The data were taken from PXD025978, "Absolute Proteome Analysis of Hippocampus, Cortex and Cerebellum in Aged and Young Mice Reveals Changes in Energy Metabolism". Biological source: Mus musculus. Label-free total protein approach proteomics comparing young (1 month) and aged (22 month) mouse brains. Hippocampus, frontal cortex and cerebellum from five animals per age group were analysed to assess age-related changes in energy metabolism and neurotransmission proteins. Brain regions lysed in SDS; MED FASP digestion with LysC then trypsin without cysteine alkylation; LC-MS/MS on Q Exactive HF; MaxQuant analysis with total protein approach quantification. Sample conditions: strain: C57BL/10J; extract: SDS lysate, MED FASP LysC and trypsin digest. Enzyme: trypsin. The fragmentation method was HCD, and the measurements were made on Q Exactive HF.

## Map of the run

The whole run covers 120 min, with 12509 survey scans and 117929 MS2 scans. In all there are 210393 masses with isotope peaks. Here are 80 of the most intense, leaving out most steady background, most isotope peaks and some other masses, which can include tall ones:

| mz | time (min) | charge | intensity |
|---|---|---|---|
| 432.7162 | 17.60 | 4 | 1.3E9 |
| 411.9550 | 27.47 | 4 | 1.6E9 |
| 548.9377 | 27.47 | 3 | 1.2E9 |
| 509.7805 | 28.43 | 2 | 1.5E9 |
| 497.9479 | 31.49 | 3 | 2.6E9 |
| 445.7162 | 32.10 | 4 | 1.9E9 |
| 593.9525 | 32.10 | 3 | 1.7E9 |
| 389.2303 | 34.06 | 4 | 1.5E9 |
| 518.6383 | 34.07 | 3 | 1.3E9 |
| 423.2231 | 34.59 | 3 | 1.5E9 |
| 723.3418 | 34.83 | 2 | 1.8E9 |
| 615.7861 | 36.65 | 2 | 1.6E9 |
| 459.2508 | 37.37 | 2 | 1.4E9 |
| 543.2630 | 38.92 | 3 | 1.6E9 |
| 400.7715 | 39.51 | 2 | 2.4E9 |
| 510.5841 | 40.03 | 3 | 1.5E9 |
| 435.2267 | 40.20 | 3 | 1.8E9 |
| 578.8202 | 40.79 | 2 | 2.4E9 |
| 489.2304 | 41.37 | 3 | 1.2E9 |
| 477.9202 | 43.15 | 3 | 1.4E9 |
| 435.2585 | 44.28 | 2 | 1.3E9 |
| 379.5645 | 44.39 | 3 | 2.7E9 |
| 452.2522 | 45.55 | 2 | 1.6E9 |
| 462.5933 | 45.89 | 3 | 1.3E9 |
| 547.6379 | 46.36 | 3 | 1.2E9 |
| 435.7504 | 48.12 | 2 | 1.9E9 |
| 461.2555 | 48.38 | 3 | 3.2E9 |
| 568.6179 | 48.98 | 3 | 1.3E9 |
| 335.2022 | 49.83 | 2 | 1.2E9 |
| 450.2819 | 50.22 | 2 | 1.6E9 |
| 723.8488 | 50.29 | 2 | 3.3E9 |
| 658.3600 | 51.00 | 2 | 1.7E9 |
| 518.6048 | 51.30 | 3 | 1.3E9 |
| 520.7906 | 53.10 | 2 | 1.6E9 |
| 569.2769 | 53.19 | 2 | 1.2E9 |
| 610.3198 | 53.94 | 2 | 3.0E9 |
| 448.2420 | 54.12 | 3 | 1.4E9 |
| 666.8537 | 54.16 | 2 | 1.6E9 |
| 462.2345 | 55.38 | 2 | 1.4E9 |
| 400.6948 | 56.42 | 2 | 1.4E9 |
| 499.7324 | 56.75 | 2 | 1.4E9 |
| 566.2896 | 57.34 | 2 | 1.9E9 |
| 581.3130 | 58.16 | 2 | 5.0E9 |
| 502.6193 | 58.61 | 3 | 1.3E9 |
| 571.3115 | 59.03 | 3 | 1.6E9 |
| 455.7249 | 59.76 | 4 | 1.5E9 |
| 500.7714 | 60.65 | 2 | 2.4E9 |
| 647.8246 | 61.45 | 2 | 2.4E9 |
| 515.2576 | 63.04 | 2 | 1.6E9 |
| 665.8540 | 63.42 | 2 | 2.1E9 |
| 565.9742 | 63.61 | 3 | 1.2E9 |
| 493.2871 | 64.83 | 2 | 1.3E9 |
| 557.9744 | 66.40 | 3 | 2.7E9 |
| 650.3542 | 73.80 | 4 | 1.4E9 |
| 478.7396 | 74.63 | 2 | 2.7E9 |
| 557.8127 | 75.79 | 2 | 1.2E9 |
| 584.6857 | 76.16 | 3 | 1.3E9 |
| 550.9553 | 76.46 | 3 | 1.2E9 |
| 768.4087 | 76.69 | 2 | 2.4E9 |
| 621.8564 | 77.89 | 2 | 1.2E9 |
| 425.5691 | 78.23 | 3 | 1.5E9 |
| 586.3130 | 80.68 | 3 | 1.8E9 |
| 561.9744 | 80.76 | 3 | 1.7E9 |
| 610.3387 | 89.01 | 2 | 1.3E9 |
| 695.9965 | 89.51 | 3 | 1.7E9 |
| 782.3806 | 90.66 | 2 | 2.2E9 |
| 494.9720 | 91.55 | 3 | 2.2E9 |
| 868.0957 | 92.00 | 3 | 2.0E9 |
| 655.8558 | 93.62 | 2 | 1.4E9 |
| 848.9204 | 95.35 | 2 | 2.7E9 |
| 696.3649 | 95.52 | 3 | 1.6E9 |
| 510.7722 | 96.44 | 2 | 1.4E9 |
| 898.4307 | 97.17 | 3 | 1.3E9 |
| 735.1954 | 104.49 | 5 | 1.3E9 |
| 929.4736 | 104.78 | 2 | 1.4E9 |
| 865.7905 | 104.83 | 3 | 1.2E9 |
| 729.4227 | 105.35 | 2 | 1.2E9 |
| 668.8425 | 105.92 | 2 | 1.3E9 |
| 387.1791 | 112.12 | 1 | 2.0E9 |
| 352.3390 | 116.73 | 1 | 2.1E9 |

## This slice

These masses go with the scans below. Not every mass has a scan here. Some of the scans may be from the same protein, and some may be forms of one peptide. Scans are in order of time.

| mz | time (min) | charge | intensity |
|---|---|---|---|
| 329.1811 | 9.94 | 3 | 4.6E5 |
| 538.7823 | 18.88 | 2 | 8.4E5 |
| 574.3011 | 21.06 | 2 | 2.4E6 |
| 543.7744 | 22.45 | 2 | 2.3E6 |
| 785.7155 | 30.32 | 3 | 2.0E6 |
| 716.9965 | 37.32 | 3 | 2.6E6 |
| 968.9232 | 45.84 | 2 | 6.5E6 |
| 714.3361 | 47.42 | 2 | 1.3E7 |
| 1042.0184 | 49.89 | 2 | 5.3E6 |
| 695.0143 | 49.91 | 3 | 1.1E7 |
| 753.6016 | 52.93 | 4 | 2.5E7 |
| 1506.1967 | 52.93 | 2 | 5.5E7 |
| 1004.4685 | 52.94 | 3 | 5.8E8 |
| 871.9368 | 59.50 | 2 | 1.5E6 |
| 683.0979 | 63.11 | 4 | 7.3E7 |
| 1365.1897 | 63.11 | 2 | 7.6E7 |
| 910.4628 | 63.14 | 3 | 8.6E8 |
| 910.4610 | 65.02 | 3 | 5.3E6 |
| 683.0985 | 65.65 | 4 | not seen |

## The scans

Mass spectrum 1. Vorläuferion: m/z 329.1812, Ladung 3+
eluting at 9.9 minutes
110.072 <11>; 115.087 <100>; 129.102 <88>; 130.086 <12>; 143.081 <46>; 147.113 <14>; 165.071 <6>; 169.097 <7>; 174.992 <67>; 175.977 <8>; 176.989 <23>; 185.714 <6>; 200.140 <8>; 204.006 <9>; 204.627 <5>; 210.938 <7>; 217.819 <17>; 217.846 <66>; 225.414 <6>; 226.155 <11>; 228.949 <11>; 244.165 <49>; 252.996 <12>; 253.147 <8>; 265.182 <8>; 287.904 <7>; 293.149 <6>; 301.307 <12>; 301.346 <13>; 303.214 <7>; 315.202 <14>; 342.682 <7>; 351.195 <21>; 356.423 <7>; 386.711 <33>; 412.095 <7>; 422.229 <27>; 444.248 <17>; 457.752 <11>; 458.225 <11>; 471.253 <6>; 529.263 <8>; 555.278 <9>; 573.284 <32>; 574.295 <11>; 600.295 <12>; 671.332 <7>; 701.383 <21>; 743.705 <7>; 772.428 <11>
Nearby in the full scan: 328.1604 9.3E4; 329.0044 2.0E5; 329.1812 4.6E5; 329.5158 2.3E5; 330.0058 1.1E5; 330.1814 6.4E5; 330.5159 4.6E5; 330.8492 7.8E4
Peptide call: AAAAKEEAPK (confidence 99%)
Assigned peaks: 115.087 a2; 129.102 y1-18; 130.086 y1-17; 143.081 b2; 147.113 y1; 169.097 internal AP; 200.140 internal AK; 226.155 y2-18; 244.165 y2; 315.202 y3; 342.682 y6-17^2+; 351.195 y6^2+; 386.711 y7^2+; 422.229 y8^2+; 444.248 y4; 457.752 y9^2+; 458.225 internal AKEE; 555.278 y5-18; 573.284 y5; 671.332 b7; 701.383 y6; 772.428 y7

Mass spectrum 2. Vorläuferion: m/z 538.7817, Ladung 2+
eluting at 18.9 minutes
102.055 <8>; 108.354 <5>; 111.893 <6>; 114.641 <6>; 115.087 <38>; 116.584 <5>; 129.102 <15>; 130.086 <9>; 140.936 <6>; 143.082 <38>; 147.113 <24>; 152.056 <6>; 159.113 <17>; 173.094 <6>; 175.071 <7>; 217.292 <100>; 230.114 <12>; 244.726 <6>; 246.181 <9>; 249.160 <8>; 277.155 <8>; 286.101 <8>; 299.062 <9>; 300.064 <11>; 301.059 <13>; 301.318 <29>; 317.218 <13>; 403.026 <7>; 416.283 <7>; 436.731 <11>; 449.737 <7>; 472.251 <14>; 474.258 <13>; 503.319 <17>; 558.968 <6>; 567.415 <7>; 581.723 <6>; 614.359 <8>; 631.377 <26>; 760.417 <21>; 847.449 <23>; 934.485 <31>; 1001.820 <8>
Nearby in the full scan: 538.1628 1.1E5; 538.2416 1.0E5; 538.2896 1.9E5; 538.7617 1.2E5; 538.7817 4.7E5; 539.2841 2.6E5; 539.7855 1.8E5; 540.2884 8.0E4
Peptide call: AASSEQSVAVK (confidence 99%)
Assigned peaks: 102.055 imm(E); 115.087 a2; 129.102 y1-18; 130.086 y1-17; 143.082 b2; 147.113 y1; 175.071 internal SS; 230.114 b3; 246.181 y2; 317.218 y3; 416.283 y4; 503.319 y5; 631.377 y6; 760.417 y7; 847.449 y8; 934.485 y9

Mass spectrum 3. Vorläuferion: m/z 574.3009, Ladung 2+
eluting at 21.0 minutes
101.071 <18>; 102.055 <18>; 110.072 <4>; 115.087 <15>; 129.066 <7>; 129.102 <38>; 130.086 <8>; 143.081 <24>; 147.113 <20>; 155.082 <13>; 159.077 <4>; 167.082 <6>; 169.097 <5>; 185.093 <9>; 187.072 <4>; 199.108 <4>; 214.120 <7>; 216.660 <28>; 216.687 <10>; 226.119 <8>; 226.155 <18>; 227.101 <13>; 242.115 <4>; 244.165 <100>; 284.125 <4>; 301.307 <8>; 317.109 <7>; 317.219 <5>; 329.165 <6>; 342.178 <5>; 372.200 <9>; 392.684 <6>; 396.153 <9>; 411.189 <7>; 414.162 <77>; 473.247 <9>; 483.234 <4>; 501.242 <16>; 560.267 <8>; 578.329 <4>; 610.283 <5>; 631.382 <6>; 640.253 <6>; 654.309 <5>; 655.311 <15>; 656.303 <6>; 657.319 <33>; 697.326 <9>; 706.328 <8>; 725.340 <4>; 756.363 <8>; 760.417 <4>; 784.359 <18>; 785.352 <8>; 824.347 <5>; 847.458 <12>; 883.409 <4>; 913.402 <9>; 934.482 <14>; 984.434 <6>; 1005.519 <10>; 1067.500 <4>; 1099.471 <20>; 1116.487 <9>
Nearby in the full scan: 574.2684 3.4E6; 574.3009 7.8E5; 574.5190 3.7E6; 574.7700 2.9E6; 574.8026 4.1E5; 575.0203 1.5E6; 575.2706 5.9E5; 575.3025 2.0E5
Against scan 2, this peptide measures about 71.04 Da heavier. The peaks in common include scan 2's b2, y1, y3, y6, y7, y8 and y9.
Peptide call: AAASSEQSVAVK (confidence 99%)
Assigned peaks: 101.071 imm(Q); 102.055 imm(E); 115.087 a2; 129.102 y1-18; 130.086 y1-17; 143.081 b2; 147.113 y1; 214.120 b3; 317.219 y3; 372.200 y7-17^2+; 631.382 y6; 760.417 y7; 847.458 y8; 934.482 y9; 1005.519 y10

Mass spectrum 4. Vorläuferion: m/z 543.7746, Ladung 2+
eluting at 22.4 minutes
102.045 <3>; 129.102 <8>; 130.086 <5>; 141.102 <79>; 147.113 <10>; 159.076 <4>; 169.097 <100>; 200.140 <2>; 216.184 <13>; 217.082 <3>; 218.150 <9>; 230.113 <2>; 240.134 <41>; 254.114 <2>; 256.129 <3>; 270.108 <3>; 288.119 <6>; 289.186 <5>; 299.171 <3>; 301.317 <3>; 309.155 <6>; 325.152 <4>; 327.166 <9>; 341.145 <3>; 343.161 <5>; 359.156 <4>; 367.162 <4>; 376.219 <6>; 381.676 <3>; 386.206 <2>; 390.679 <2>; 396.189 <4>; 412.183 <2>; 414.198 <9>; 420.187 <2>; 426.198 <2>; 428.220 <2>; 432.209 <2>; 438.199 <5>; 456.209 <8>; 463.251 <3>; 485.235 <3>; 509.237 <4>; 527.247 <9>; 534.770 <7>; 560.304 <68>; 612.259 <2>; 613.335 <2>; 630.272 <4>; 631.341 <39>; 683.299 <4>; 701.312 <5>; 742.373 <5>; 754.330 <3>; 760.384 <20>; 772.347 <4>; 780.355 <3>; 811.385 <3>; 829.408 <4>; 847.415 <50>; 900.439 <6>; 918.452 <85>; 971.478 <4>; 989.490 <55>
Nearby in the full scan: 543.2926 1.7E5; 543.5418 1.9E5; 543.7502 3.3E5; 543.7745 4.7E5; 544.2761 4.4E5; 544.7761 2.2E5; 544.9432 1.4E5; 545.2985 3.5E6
Peptide call: PAASEAPSSAAK (confidence 99%)
Assigned peaks: 129.102 y1-18; 130.086 y1-17; 141.102 a2; 147.113 y1; 159.076 internal AS; 169.097 b2; 200.140 y2-18; 217.082 internal SE; 218.150 y2; 230.113 internal AAS; 240.134 b3; 256.129 internal APS; 270.108 internal ASE-18; 288.119 internal ASE; 289.186 y3; 299.171 a4; 309.155 b4-18; 327.166 b4; 343.161 internal APSS; 359.156 internal AASE; 376.219 y4; 414.198 internal PSSAA; 438.199 b5-18; 456.209 b5; 463.251 y5; 509.237 b6-18; 527.247 b6; 534.770 precursor-18^2+; 560.304 y6; 613.335 y7-18; 631.341 y7; 742.373 y8-18; 760.384 y8; 780.355 b9-18; 829.408 y9-18; 847.415 y9; 900.439 y10-18; 918.452 y10; 971.478 y11-18; 989.490 y11

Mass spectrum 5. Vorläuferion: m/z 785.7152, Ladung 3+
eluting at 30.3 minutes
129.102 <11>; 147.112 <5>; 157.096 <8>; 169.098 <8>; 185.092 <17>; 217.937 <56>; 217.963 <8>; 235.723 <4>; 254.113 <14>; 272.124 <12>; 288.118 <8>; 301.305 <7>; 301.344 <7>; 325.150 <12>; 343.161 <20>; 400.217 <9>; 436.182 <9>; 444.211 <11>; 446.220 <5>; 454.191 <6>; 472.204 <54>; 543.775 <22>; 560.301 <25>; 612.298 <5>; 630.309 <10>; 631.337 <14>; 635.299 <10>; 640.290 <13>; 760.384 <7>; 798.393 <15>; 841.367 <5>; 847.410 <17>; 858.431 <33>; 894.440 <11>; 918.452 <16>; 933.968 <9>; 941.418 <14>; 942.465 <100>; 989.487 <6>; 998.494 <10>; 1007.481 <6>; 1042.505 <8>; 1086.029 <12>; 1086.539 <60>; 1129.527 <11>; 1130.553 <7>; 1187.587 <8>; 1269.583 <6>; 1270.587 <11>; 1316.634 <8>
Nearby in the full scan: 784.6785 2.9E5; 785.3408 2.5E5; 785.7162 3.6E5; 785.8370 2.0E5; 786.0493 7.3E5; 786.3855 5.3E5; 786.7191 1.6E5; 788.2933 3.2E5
Compared with scan 4, the neutral mass is about 1268.59 Da heavier. The peaks in common include scan 4's y1, y6, y7, y8, y9, y10 and y11.
Peptide call: PSSAEPAPSSKETPAASEAPSSAAK (confidence 99%)
Assigned peaks: 129.102 y1-18; 147.112 y1; 157.096 a2; 169.098 internal PA; 185.092 b2; 254.113 b3-18; 272.124 b3; 288.118 internal SAE; 325.150 b4-18; 343.161 b4; 400.217 internal PSSK; 444.211 a5; 446.220 y5-17; 454.191 b5-18; 472.204 b5; 543.775 y12^2+; 560.301 y6; 612.298 a7; 630.309 internal PSSKET; 631.337 y7; 635.299 b13^2+; 640.290 b7; 760.384 y8; 798.393 b17^2+; 847.410 y9; 858.431 y18^2+; 918.452 y10; 933.968 y20-17^2+; 942.465 y20^2+; 989.487 y11; 998.494 y21-17^2+; 1042.505 y22^2+; 1086.029 y23^2+; 1086.539 y12; 1129.527 y24^2+; 1187.587 y13; 1269.583 b13; 1316.634 y14

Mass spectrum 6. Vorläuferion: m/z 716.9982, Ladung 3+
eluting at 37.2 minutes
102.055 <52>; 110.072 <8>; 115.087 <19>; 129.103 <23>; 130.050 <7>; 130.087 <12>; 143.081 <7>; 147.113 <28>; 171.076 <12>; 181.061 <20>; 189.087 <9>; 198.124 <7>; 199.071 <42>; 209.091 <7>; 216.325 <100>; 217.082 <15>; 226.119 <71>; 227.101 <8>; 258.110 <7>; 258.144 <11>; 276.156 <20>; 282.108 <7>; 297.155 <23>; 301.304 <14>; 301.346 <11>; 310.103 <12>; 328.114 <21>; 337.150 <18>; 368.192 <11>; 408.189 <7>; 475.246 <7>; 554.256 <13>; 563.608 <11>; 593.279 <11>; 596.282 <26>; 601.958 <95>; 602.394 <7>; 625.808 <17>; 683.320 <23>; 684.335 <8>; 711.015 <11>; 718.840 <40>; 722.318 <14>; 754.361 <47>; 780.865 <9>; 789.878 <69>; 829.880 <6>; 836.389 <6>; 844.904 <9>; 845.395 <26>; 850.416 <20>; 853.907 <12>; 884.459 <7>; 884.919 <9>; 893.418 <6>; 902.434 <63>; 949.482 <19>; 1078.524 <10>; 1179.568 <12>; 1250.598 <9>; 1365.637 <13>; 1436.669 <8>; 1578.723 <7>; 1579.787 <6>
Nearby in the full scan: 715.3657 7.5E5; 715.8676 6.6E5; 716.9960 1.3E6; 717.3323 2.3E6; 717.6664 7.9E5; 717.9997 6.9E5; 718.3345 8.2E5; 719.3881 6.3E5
Peptide call: ESEPQAAADATEVKESTEEK (confidence 99%)
Assigned peaks: 102.055 a1; 115.087 internal AA-28; 129.103 y1-18; 130.087 y1-17; 143.081 internal AA; 147.113 y1; 189.087 a2; 198.124 internal PQ-28; 199.071 b2-18; 209.091 internal EP-18; 217.082 b2; 226.119 internal PQ; 227.101 internal EP; 258.110 internal AAD; 258.144 y2-18; 276.156 y2; 297.155 internal PQA; 328.114 b3-18; 368.192 internal PQAA; 475.246 y8^2+; 554.256 internal PQAAAD; 593.279 y5; 601.958 y17^3+; 625.808 y11^2+; 683.320 y12^2+; 718.840 y13^2+; 722.318 y6; 754.361 y14^2+; 780.865 y15-18^2+; 789.878 y15^2+; 844.904 y16-18^2+; 845.395 y16-17^2+; 850.416 y7; 853.907 y16^2+; 902.434 y17^2+; 949.482 y8; 1078.524 y9; 1179.568 y10; 1250.598 y11; 1365.637 y12; 1436.669 y13

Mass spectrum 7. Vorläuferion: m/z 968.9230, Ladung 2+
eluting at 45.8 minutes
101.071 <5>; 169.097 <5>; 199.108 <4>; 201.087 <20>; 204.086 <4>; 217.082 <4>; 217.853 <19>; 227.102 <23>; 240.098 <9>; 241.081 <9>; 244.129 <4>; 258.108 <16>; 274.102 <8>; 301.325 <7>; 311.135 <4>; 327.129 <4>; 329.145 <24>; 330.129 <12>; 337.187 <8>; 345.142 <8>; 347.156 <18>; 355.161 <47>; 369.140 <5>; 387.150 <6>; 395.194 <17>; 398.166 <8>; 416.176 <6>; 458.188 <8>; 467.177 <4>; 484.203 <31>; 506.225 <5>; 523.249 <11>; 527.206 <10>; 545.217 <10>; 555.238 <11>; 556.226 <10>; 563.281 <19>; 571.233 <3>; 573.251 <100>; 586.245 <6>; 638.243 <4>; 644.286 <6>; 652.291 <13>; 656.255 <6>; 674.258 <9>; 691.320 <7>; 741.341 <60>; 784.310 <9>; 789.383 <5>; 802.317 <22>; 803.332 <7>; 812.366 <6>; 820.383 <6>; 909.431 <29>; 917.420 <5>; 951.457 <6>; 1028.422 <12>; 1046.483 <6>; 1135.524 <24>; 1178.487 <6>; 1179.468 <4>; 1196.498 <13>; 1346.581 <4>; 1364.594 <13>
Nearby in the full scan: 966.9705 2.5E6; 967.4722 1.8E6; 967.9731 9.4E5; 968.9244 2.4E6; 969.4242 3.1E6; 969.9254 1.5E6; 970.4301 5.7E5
Peptide call: SEGAAEEQPEPAPAPEQEA (confidence 99%)
Assigned peaks: 101.071 imm(Q); 169.097 internal PA; 199.108 internal PE-28; 201.087 y2-18; 217.082 b2; 227.102 internal PE; 240.098 internal EQ-18; 258.108 internal EQ; 274.102 b3; 327.129 b4-18; 329.145 y3-18; 330.129 y3-17; 337.187 internal PAPA; 345.142 b4; 347.156 y3; 355.161 internal EQP; 369.140 internal EEQ-18; 387.150 internal EEQ; 395.194 internal PEPA; 398.166 b5-18; 416.176 b5; 458.188 y4-18; 484.203 internal EEQP; 523.249 internal PAPEQ; 527.206 b6-18; 545.217 b6; 555.238 y5-18; 556.226 y5-17; 563.281 internal PEPAPA; 573.251 y5; 644.286 y6; 652.291 internal PAPEQE; 656.255 b7-18; 674.258 b7; 741.341 y7; 784.310 b8-18; 802.317 b8; 812.366 y8; 909.431 y9; 1028.422 b10; 1135.524 y11; 1178.487 b12-18; 1179.468 b12-17; 1196.498 b12; 1346.581 b14-18; 1364.594 b14

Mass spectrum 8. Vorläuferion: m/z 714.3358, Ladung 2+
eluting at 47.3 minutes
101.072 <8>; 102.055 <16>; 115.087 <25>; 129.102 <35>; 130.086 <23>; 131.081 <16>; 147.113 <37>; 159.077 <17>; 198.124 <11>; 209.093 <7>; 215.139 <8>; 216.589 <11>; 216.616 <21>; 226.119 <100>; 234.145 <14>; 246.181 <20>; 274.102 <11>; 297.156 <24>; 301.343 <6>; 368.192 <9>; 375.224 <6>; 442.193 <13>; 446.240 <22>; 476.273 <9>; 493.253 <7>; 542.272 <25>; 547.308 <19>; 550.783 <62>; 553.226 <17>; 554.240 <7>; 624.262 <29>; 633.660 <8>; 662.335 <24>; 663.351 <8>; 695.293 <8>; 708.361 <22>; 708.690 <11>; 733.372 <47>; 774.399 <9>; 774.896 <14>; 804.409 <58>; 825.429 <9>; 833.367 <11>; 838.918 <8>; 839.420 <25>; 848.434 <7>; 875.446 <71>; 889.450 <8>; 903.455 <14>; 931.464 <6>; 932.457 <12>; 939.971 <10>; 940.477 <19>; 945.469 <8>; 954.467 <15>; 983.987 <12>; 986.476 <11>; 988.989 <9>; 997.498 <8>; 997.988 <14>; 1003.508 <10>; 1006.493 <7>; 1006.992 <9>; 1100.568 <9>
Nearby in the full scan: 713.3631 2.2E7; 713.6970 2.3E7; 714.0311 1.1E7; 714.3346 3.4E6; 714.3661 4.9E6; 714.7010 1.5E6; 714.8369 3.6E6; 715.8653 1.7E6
Peptide call: E[-18.0106]SEPQAAADATEVK (confidence 35%); alternatively ESE[-18.0106]PQAAADATEVK (confidence 30%); alternatively ES[-18.0106]EPQAAADATEVK (confidence 25%)
Assigned peaks (best match): 101.072 imm(Q); 102.055 imm(E); 129.102 y1-18; 130.086 y1-17; 147.113 y1; 198.124 internal PQ-28; 226.119 internal PQ; 246.181 y2; 297.156 internal PQA; 368.192 internal PQAA; 375.224 y3; 442.193 internal SEPQ; 476.273 y4; 493.253 y10-18^2+; 542.272 y11-17^2+; 547.308 y5; 550.783 y11^2+; 553.226 b5; 624.262 b6; 662.335 y6; 695.293 b7; 733.372 y7; 804.409 y8; 875.446 y9; 986.476 y10-17; 1003.508 y10; 1100.568 y11

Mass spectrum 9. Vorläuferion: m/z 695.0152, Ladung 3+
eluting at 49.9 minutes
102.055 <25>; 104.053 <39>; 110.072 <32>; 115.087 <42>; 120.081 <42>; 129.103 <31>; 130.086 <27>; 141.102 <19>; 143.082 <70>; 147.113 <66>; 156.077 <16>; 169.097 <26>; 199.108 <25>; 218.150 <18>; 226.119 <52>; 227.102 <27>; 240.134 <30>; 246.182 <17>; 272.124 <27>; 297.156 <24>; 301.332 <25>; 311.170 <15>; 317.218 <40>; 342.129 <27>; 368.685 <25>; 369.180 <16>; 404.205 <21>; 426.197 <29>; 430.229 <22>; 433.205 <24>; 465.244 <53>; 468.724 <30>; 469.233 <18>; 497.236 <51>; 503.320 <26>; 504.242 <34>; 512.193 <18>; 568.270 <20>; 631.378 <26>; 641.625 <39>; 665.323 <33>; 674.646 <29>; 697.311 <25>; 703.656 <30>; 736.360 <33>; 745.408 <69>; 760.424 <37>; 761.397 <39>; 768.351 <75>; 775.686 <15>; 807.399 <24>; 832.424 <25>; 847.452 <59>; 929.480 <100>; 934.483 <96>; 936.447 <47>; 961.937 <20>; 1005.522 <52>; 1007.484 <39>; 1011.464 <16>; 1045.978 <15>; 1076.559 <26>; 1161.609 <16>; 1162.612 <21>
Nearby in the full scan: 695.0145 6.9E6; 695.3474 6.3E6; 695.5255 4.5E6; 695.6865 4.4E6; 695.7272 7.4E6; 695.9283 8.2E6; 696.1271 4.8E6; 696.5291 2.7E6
Against scan 3, this peptide measures about 935.44 Da heavier. Recurring here: that scan's b2, y1, y3, y6, y7, y8, y9 and y10.
Peptide call: AAEPQAEAPAAAASSEQSVAVK (confidence 99%)
Assigned peaks: 102.055 imm(E); 115.087 a2; 129.103 y1-18; 130.086 y1-17; 141.102 internal AP-28; 143.082 b2; 147.113 y1; 169.097 internal AP; 199.108 internal EP-28; 226.119 internal PQ; 227.102 internal EP; 240.134 internal APA; 246.182 y2; 272.124 b3; 297.156 internal PQA; 311.170 internal APAA; 317.218 y3; 369.180 b4; 426.197 internal AEPQ; 497.236 b5; 503.320 y5; 568.270 b6; 631.378 y6; 697.311 b7; 760.424 y7; 768.351 b8; 847.452 y8; 934.483 y9; 936.447 b10; 1005.522 y10; 1007.484 b11; 1076.559 y11

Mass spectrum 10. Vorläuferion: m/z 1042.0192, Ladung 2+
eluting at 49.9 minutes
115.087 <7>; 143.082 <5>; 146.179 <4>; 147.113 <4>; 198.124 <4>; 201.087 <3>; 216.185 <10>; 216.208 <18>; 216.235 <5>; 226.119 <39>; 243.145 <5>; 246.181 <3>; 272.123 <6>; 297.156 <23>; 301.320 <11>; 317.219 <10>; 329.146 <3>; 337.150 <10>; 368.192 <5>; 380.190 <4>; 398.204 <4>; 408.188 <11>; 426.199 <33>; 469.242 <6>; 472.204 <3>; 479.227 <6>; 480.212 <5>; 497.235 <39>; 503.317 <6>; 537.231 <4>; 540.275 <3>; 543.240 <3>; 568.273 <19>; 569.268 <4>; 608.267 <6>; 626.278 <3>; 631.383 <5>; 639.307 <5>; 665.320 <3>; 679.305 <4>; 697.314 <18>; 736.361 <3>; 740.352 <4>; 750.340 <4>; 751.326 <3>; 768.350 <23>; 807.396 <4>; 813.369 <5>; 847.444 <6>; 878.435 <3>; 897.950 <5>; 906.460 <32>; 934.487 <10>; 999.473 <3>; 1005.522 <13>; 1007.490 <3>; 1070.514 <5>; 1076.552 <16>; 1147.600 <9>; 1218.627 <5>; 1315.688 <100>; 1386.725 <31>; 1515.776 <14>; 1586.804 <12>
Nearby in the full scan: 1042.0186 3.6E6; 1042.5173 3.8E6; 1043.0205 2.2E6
The same neutral mass as scan 9, in a different charge state and at about the same time. The peaks in common include that scan's y2, y3, y5, y6, y8, y9, y10 and y11.
Peptide call: AAEPQAEAPAAAASSEQSVAVK (confidence 99%)
Assigned peaks: 115.087 a2; 143.082 b2; 147.113 y1; 198.124 internal PQ-28; 201.087 internal AE; 226.119 internal PQ; 246.181 y2; 272.123 b3; 297.156 internal PQA; 317.219 y3; 329.146 internal QAE; 426.199 internal AEPQ; 469.242 a5; 479.227 b5-18; 480.212 b5-17; 497.235 b5; 503.317 y5; 540.275 a6; 568.273 b6; 631.383 y6; 679.305 b7-18; 697.314 b7; 750.340 b8-18; 751.326 b8-17; 768.350 b8; 847.444 y8; 897.950 y19-17^2+; 906.460 y19^2+; 934.487 y9; 1005.522 y10; 1007.490 b11; 1076.552 y11; 1147.600 y12; 1218.627 y13; 1315.688 y14; 1386.725 y15; 1515.776 y16; 1586.804 y17

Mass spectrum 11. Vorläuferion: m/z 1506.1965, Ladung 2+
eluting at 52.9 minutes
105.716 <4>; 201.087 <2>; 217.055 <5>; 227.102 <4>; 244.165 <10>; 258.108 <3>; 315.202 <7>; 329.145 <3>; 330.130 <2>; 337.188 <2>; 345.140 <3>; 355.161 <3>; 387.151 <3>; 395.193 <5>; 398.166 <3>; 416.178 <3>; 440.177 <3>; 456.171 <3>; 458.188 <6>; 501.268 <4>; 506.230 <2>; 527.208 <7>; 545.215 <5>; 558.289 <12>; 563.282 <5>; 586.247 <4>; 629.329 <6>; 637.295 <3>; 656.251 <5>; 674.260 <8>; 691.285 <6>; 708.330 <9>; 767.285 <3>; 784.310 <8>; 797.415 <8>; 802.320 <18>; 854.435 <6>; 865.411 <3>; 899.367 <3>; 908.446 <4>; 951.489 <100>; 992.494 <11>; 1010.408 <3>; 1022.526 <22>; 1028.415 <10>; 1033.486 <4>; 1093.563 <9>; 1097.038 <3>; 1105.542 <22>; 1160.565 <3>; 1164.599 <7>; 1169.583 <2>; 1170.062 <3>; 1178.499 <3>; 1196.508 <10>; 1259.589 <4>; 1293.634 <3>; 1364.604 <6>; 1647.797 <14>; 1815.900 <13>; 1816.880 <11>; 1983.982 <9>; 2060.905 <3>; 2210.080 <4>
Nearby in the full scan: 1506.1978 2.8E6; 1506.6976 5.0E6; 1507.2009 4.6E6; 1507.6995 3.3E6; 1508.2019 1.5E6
Against scan 7, this peptide measures about 1074.55 Da heavier. Recurring here: that scan's b4, b5, b6, b7, b8, b10, b12 and b14. Shifted by that mass: that scan's y5 to 1647.797 (y18 here), y7 to 1815.900 (y20 here), y9 to 1983.982 (y22 here), y11 to 2210.080 (y24 here).
Peptide call: SEGAAEEQPEPAPAPEQEAAAPGPAAGGEAPK (confidence 99%)
Assigned peaks: 201.087 internal AE; 227.102 internal PE; 244.165 y2; 258.108 internal EQ; 315.202 y3; 329.145 internal QEA; 330.130 internal AEE; 337.188 internal PAPA; 345.140 b4; 355.161 internal EQP; 387.151 internal EEQ; 395.193 internal PEPA; 398.166 b5-18; 416.178 b5; 458.188 internal AEEQ; 501.268 y5; 527.208 b6-18; 545.215 b6; 558.289 y6; 563.282 internal PEPAPA; 629.329 y7; 656.251 b7-18; 674.260 b7; 784.310 b8-18; 797.415 y9; 802.320 b8; 854.435 y10; 899.367 b9; 908.446 y20^2+; 951.489 y11; 992.494 y22^2+; 1010.408 b10-18; 1022.526 y12; 1028.415 b10; 1093.563 y13; 1097.038 y24-17^2+; 1105.542 y24^2+; 1160.565 y25-18^2+; 1164.599 y14; 1178.499 b12-18; 1196.508 b12; 1293.634 y15; 1364.604 b14; 1647.797 y18; 1815.900 y20; 1983.982 y22; 2060.905 b21; 2210.080 y24

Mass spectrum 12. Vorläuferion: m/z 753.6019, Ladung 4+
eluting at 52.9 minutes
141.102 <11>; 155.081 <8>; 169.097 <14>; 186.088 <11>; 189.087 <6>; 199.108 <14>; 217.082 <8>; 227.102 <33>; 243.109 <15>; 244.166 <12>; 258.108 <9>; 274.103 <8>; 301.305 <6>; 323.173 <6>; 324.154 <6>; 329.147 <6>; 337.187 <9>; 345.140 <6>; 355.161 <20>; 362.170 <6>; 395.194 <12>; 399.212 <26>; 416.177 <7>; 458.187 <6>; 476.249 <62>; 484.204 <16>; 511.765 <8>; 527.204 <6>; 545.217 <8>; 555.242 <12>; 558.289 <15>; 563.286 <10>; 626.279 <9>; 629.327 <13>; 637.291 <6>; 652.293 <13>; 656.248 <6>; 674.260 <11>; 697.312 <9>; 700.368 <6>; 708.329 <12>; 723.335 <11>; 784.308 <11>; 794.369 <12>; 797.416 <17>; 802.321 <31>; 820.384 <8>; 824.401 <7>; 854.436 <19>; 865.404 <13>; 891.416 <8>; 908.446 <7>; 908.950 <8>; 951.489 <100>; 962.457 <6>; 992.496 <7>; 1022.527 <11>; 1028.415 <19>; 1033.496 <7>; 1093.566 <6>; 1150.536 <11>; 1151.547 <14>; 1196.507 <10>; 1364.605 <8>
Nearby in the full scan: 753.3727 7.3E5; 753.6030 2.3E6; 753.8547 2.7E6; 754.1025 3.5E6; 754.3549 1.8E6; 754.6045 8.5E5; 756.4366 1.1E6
Same neutral mass as scan 11, at another charge and at about the same time. The peaks in common include scan 11's y7, y9, y10, y11, y12, y13, y20^2+ and y22^2+.
Peptide call: SEGAAEEQPEPAPAPEQEAAAPGPAAGGEAPK (confidence 99%)
Assigned peaks: 141.102 internal PA-28; 155.081 internal PG; 169.097 internal PA; 186.088 internal AGG; 189.087 a2; 199.108 internal PE-28; 217.082 b2; 227.102 internal PE; 244.166 y2; 258.108 internal EQ; 274.103 b3; 323.173 internal APGP; 324.154 internal PEP; 329.147 internal QEA; 337.187 internal PAPA; 345.140 b4; 355.161 internal EQP; 395.194 internal PEPA; 399.212 y9^2+; 416.177 b5; 458.187 internal AEEQ; 476.249 y11^2+; 484.204 internal EEQP; 511.765 y12^2+; 527.204 b6-18; 545.217 b6; 555.242 internal PEQEA; 558.289 y6; 563.286 internal PEPAPA; 626.279 internal PEQEAA; 629.327 y7; 652.293 internal PAPEQE; 656.248 b7-18; 674.260 b7; 700.368 y8; 784.308 b8-18; 797.416 y9; 802.321 b8; 824.401 y18^2+; 854.436 y10; 908.446 y20^2+; 908.950 y20^2+ M+1; 951.489 y11; 992.496 y22^2+; 1022.527 y12; 1028.415 b10; 1093.566 y13; 1196.507 b12; 1364.605 b14

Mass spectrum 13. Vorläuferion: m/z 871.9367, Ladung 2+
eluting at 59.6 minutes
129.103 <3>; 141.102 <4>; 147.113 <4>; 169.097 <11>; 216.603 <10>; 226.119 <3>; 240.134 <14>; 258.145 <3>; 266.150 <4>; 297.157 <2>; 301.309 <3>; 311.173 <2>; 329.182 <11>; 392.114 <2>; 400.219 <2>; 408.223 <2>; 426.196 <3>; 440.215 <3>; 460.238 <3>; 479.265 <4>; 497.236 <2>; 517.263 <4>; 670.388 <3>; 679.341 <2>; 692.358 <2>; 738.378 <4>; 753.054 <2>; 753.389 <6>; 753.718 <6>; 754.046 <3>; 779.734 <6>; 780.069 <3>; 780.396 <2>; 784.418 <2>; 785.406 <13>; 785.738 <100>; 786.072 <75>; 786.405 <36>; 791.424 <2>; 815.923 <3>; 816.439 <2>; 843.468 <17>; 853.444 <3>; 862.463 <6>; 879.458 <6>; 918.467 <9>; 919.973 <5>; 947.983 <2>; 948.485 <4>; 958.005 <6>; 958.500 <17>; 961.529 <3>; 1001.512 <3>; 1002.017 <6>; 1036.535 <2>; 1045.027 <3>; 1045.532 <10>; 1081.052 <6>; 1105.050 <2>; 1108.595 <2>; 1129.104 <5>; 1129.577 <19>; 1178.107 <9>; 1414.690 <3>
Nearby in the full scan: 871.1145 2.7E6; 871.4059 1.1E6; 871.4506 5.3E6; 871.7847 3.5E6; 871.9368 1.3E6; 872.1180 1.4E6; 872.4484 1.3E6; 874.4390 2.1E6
Peptide call: APAPAAPAAAEPQAEAPAAA (confidence 75%)
Assigned peaks: 141.102 a2; 169.097 b2; 240.134 b3; 311.173 y4-18; 329.182 y4; 400.219 y5; 408.223 b5; 479.265 b6; 918.467 b11; 1414.690 b16

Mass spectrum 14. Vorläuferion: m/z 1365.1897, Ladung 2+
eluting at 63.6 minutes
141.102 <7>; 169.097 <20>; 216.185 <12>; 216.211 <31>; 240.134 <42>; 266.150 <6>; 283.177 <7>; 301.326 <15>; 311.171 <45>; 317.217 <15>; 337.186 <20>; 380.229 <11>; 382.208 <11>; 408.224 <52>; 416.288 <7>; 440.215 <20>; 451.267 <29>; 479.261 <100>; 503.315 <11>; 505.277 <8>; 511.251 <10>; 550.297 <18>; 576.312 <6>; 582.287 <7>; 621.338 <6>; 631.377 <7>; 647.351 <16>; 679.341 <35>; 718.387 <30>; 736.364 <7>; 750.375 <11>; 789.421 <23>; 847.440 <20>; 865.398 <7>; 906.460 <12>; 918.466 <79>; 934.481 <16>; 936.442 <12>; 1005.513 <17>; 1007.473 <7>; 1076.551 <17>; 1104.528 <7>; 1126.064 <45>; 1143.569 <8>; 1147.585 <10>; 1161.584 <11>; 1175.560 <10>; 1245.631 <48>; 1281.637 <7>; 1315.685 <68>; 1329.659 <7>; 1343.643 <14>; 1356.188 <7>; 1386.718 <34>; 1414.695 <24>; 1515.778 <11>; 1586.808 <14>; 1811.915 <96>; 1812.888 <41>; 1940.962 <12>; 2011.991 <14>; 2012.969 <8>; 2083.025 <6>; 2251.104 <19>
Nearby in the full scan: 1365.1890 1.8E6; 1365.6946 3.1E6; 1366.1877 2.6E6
Against scan 10, the neutral mass is about 646.34 Da heavier. Recurring here: scan 10's y10, y11, y12, y14, y15, y16, y17 and y19^2+. Moved by the same mass: that scan's b2 to 789.421 (b10 here), b3 to 918.466 (b11 here), b5 to 1143.569 (b13 here), b7 to 1343.643 (b15 here), b8 to 1414.695 (b16 here).
Peptide call: APAPAAPAAAEPQAEAPAAAASSEQSVAVK (confidence 99%)
Assigned peaks: 141.102 a2; 169.097 b2; 240.134 b3; 266.150 internal PAP; 311.171 internal APAA; 317.217 y3; 337.186 b4; 380.229 a5; 382.208 internal PAAAA; 408.224 b5; 416.288 y4; 440.215 internal PAAAE; 451.267 a6; 479.261 b6; 503.315 y5; 505.277 internal PAPAAP; 576.312 b7; 631.377 y6; 647.351 b8; 718.387 b9; 789.421 b10; 847.440 y8; 906.460 y19^2+; 918.466 b11; 934.481 y9; 1005.513 y10; 1076.551 y11; 1126.064 y24^2+; 1143.569 b13; 1147.585 y12; 1161.584 y25^2+; 1245.631 y27^2+; 1315.685 y14; 1329.659 y29^2+; 1343.643 b15; 1356.188 precursor-18^2+; 1386.718 y15; 1414.695 b16; 1515.778 y16; 1586.808 y17; 1811.915 y19; 1940.962 y20; 2011.991 y21; 2083.025 y22; 2251.104 y24

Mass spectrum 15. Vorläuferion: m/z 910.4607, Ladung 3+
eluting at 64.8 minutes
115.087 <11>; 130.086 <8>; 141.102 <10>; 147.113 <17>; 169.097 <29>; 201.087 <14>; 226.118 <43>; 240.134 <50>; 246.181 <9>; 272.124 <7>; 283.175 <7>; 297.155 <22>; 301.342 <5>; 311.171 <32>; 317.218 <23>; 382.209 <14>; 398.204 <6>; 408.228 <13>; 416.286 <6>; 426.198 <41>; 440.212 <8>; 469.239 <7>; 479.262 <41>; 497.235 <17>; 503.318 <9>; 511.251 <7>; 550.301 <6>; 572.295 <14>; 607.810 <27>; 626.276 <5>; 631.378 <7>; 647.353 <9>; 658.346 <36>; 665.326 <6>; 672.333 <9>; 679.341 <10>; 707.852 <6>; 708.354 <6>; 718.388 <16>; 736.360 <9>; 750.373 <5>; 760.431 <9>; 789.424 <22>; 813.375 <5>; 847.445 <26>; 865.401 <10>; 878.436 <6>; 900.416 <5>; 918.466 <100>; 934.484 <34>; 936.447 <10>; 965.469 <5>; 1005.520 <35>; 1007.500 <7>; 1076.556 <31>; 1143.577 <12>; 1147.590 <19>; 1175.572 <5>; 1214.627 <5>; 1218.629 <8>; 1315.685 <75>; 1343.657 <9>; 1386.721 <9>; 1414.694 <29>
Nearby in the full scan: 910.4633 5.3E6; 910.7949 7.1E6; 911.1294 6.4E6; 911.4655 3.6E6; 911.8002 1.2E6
Same neutral mass as scan 14, at another charge. Shared peaks include scan 14's y6, y8, y9, y10, y11, y12, y14 and y15.
Peptide call: APAPAAPAAAEPQAEAPAAAASSEQSVAVK (confidence 98%)
Assigned peaks: 130.086 y1-17; 141.102 a2; 147.113 y1; 169.097 b2; 201.087 internal AE; 226.118 internal PQ; 240.134 b3; 246.181 y2; 272.124 internal AAE; 297.155 internal PQA; 311.171 internal APAA; 317.218 y3; 382.209 internal PAAAA; 408.228 b5; 416.286 y4; 426.198 internal AEPQ; 440.212 internal PAAAE; 469.239 internal PAAAAS; 479.262 b6; 497.235 internal PQAEA; 503.318 y5; 631.378 y6; 647.353 b8; 658.346 y14^2+; 718.388 b9; 789.424 b10; 847.445 y8; 918.466 b11; 934.484 y9; 1005.520 y10; 1076.556 y11; 1143.577 b13; 1147.590 y12; 1218.629 y13; 1315.685 y14; 1343.657 b15; 1386.721 y15; 1414.694 b16

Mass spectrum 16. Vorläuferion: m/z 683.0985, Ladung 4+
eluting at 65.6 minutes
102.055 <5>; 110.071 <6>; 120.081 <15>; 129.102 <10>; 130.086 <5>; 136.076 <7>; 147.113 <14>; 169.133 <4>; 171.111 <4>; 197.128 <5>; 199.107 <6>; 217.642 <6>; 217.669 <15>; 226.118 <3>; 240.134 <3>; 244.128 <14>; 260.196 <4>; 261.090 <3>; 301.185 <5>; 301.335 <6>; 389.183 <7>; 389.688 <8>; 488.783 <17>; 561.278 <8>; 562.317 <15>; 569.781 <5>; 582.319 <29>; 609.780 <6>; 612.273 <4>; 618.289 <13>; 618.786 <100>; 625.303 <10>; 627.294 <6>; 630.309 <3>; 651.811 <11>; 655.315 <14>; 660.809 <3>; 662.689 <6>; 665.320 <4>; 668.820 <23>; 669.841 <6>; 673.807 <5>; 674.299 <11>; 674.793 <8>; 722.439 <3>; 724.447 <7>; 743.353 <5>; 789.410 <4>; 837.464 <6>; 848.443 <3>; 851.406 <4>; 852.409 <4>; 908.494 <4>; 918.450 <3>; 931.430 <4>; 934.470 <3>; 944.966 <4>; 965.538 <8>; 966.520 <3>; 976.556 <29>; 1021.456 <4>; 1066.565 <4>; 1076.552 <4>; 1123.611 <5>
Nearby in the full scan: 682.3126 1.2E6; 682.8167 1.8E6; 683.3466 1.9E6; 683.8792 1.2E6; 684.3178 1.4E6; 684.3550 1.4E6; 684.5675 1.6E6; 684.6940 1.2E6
The same neutral mass as scan 14, at another charge, but 2 min later. Recurring here: scan 14's b3, b10, b11, y9 and y11.
Peptide call: APAPAAPAAAEPQAEAPAAAASSEQSVAVK (confidence 60%)
Assigned peaks: 102.055 imm(E); 129.102 y1-18; 130.086 y1-17; 147.113 y1; 240.134 b3; 789.410 b10; 918.450 b11; 934.470 y9; 1076.552 y11

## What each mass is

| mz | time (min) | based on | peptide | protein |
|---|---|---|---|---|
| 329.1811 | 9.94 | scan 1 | AAAAKEEAPK | Basp1 |
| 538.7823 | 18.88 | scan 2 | AASSEQSVAVK | Basp1 |
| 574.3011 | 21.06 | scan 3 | AAASSEQSVAVK | Basp1 |
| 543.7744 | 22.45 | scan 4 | PAASEAPSSAAK | Basp1 |
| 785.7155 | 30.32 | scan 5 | PSSAEPAPSSKETPAASEAPSSAAK | Basp1 |
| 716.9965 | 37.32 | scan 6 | ESEPQAAADATEVKESTEEK | Basp1 |
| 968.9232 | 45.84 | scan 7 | SEGAAEEQPEPAPAPEQEA | Basp1 |
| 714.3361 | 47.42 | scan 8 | E[-18.0106]SEPQAAADATEVK (site uncertain) | Basp1 |
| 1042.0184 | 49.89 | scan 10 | AAEPQAEAPAAAASSEQSVAVK | Basp1 |
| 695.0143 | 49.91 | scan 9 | AAEPQAEAPAAAASSEQSVAVK | Basp1 |
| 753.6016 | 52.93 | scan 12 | SEGAAEEQPEPAPAPEQEAAAPGPAAGGEAPK | Basp1 |
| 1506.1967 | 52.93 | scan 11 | SEGAAEEQPEPAPAPEQEAAAPGPAAGGEAPK | Basp1 |
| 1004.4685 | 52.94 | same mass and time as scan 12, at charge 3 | SEGAAEEQPEPAPAPEQEAAAPGPAAGGEAPK | Basp1 |
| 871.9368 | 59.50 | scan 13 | APAPAAPAAAEPQAEAPAAA (uncertain) | Basp1, if the peptide is right |
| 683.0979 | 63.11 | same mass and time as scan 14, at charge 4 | APAPAAPAAAEPQAEAPAAAASSEQSVAVK | Basp1 |
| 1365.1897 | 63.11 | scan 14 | APAPAAPAAAEPQAEAPAAAASSEQSVAVK | Basp1 |
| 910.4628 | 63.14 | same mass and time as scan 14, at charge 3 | APAPAAPAAAEPQAEAPAAAASSEQSVAVK | Basp1 |
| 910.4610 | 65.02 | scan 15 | APAPAAPAAAEPQAEAPAAAASSEQSVAVK | Basp1 |
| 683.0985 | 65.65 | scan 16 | APAPAAPAAAEPQAEAPAAAASSEQSVAVK (uncertain) | Basp1, if the peptide is right |

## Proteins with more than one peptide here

- Scans 1, 2, 3, 4, 5, 6, 7, 8, 9, 10, 11, 12, 14 and 15: 11 peptides of Brain acid soluble protein 1 (Basp1, Q91XV3). These scans cover residues 39-58, 77-86, 92-123 and 171-225 of its 226 residues. Scans 13 and 16 may belong here too.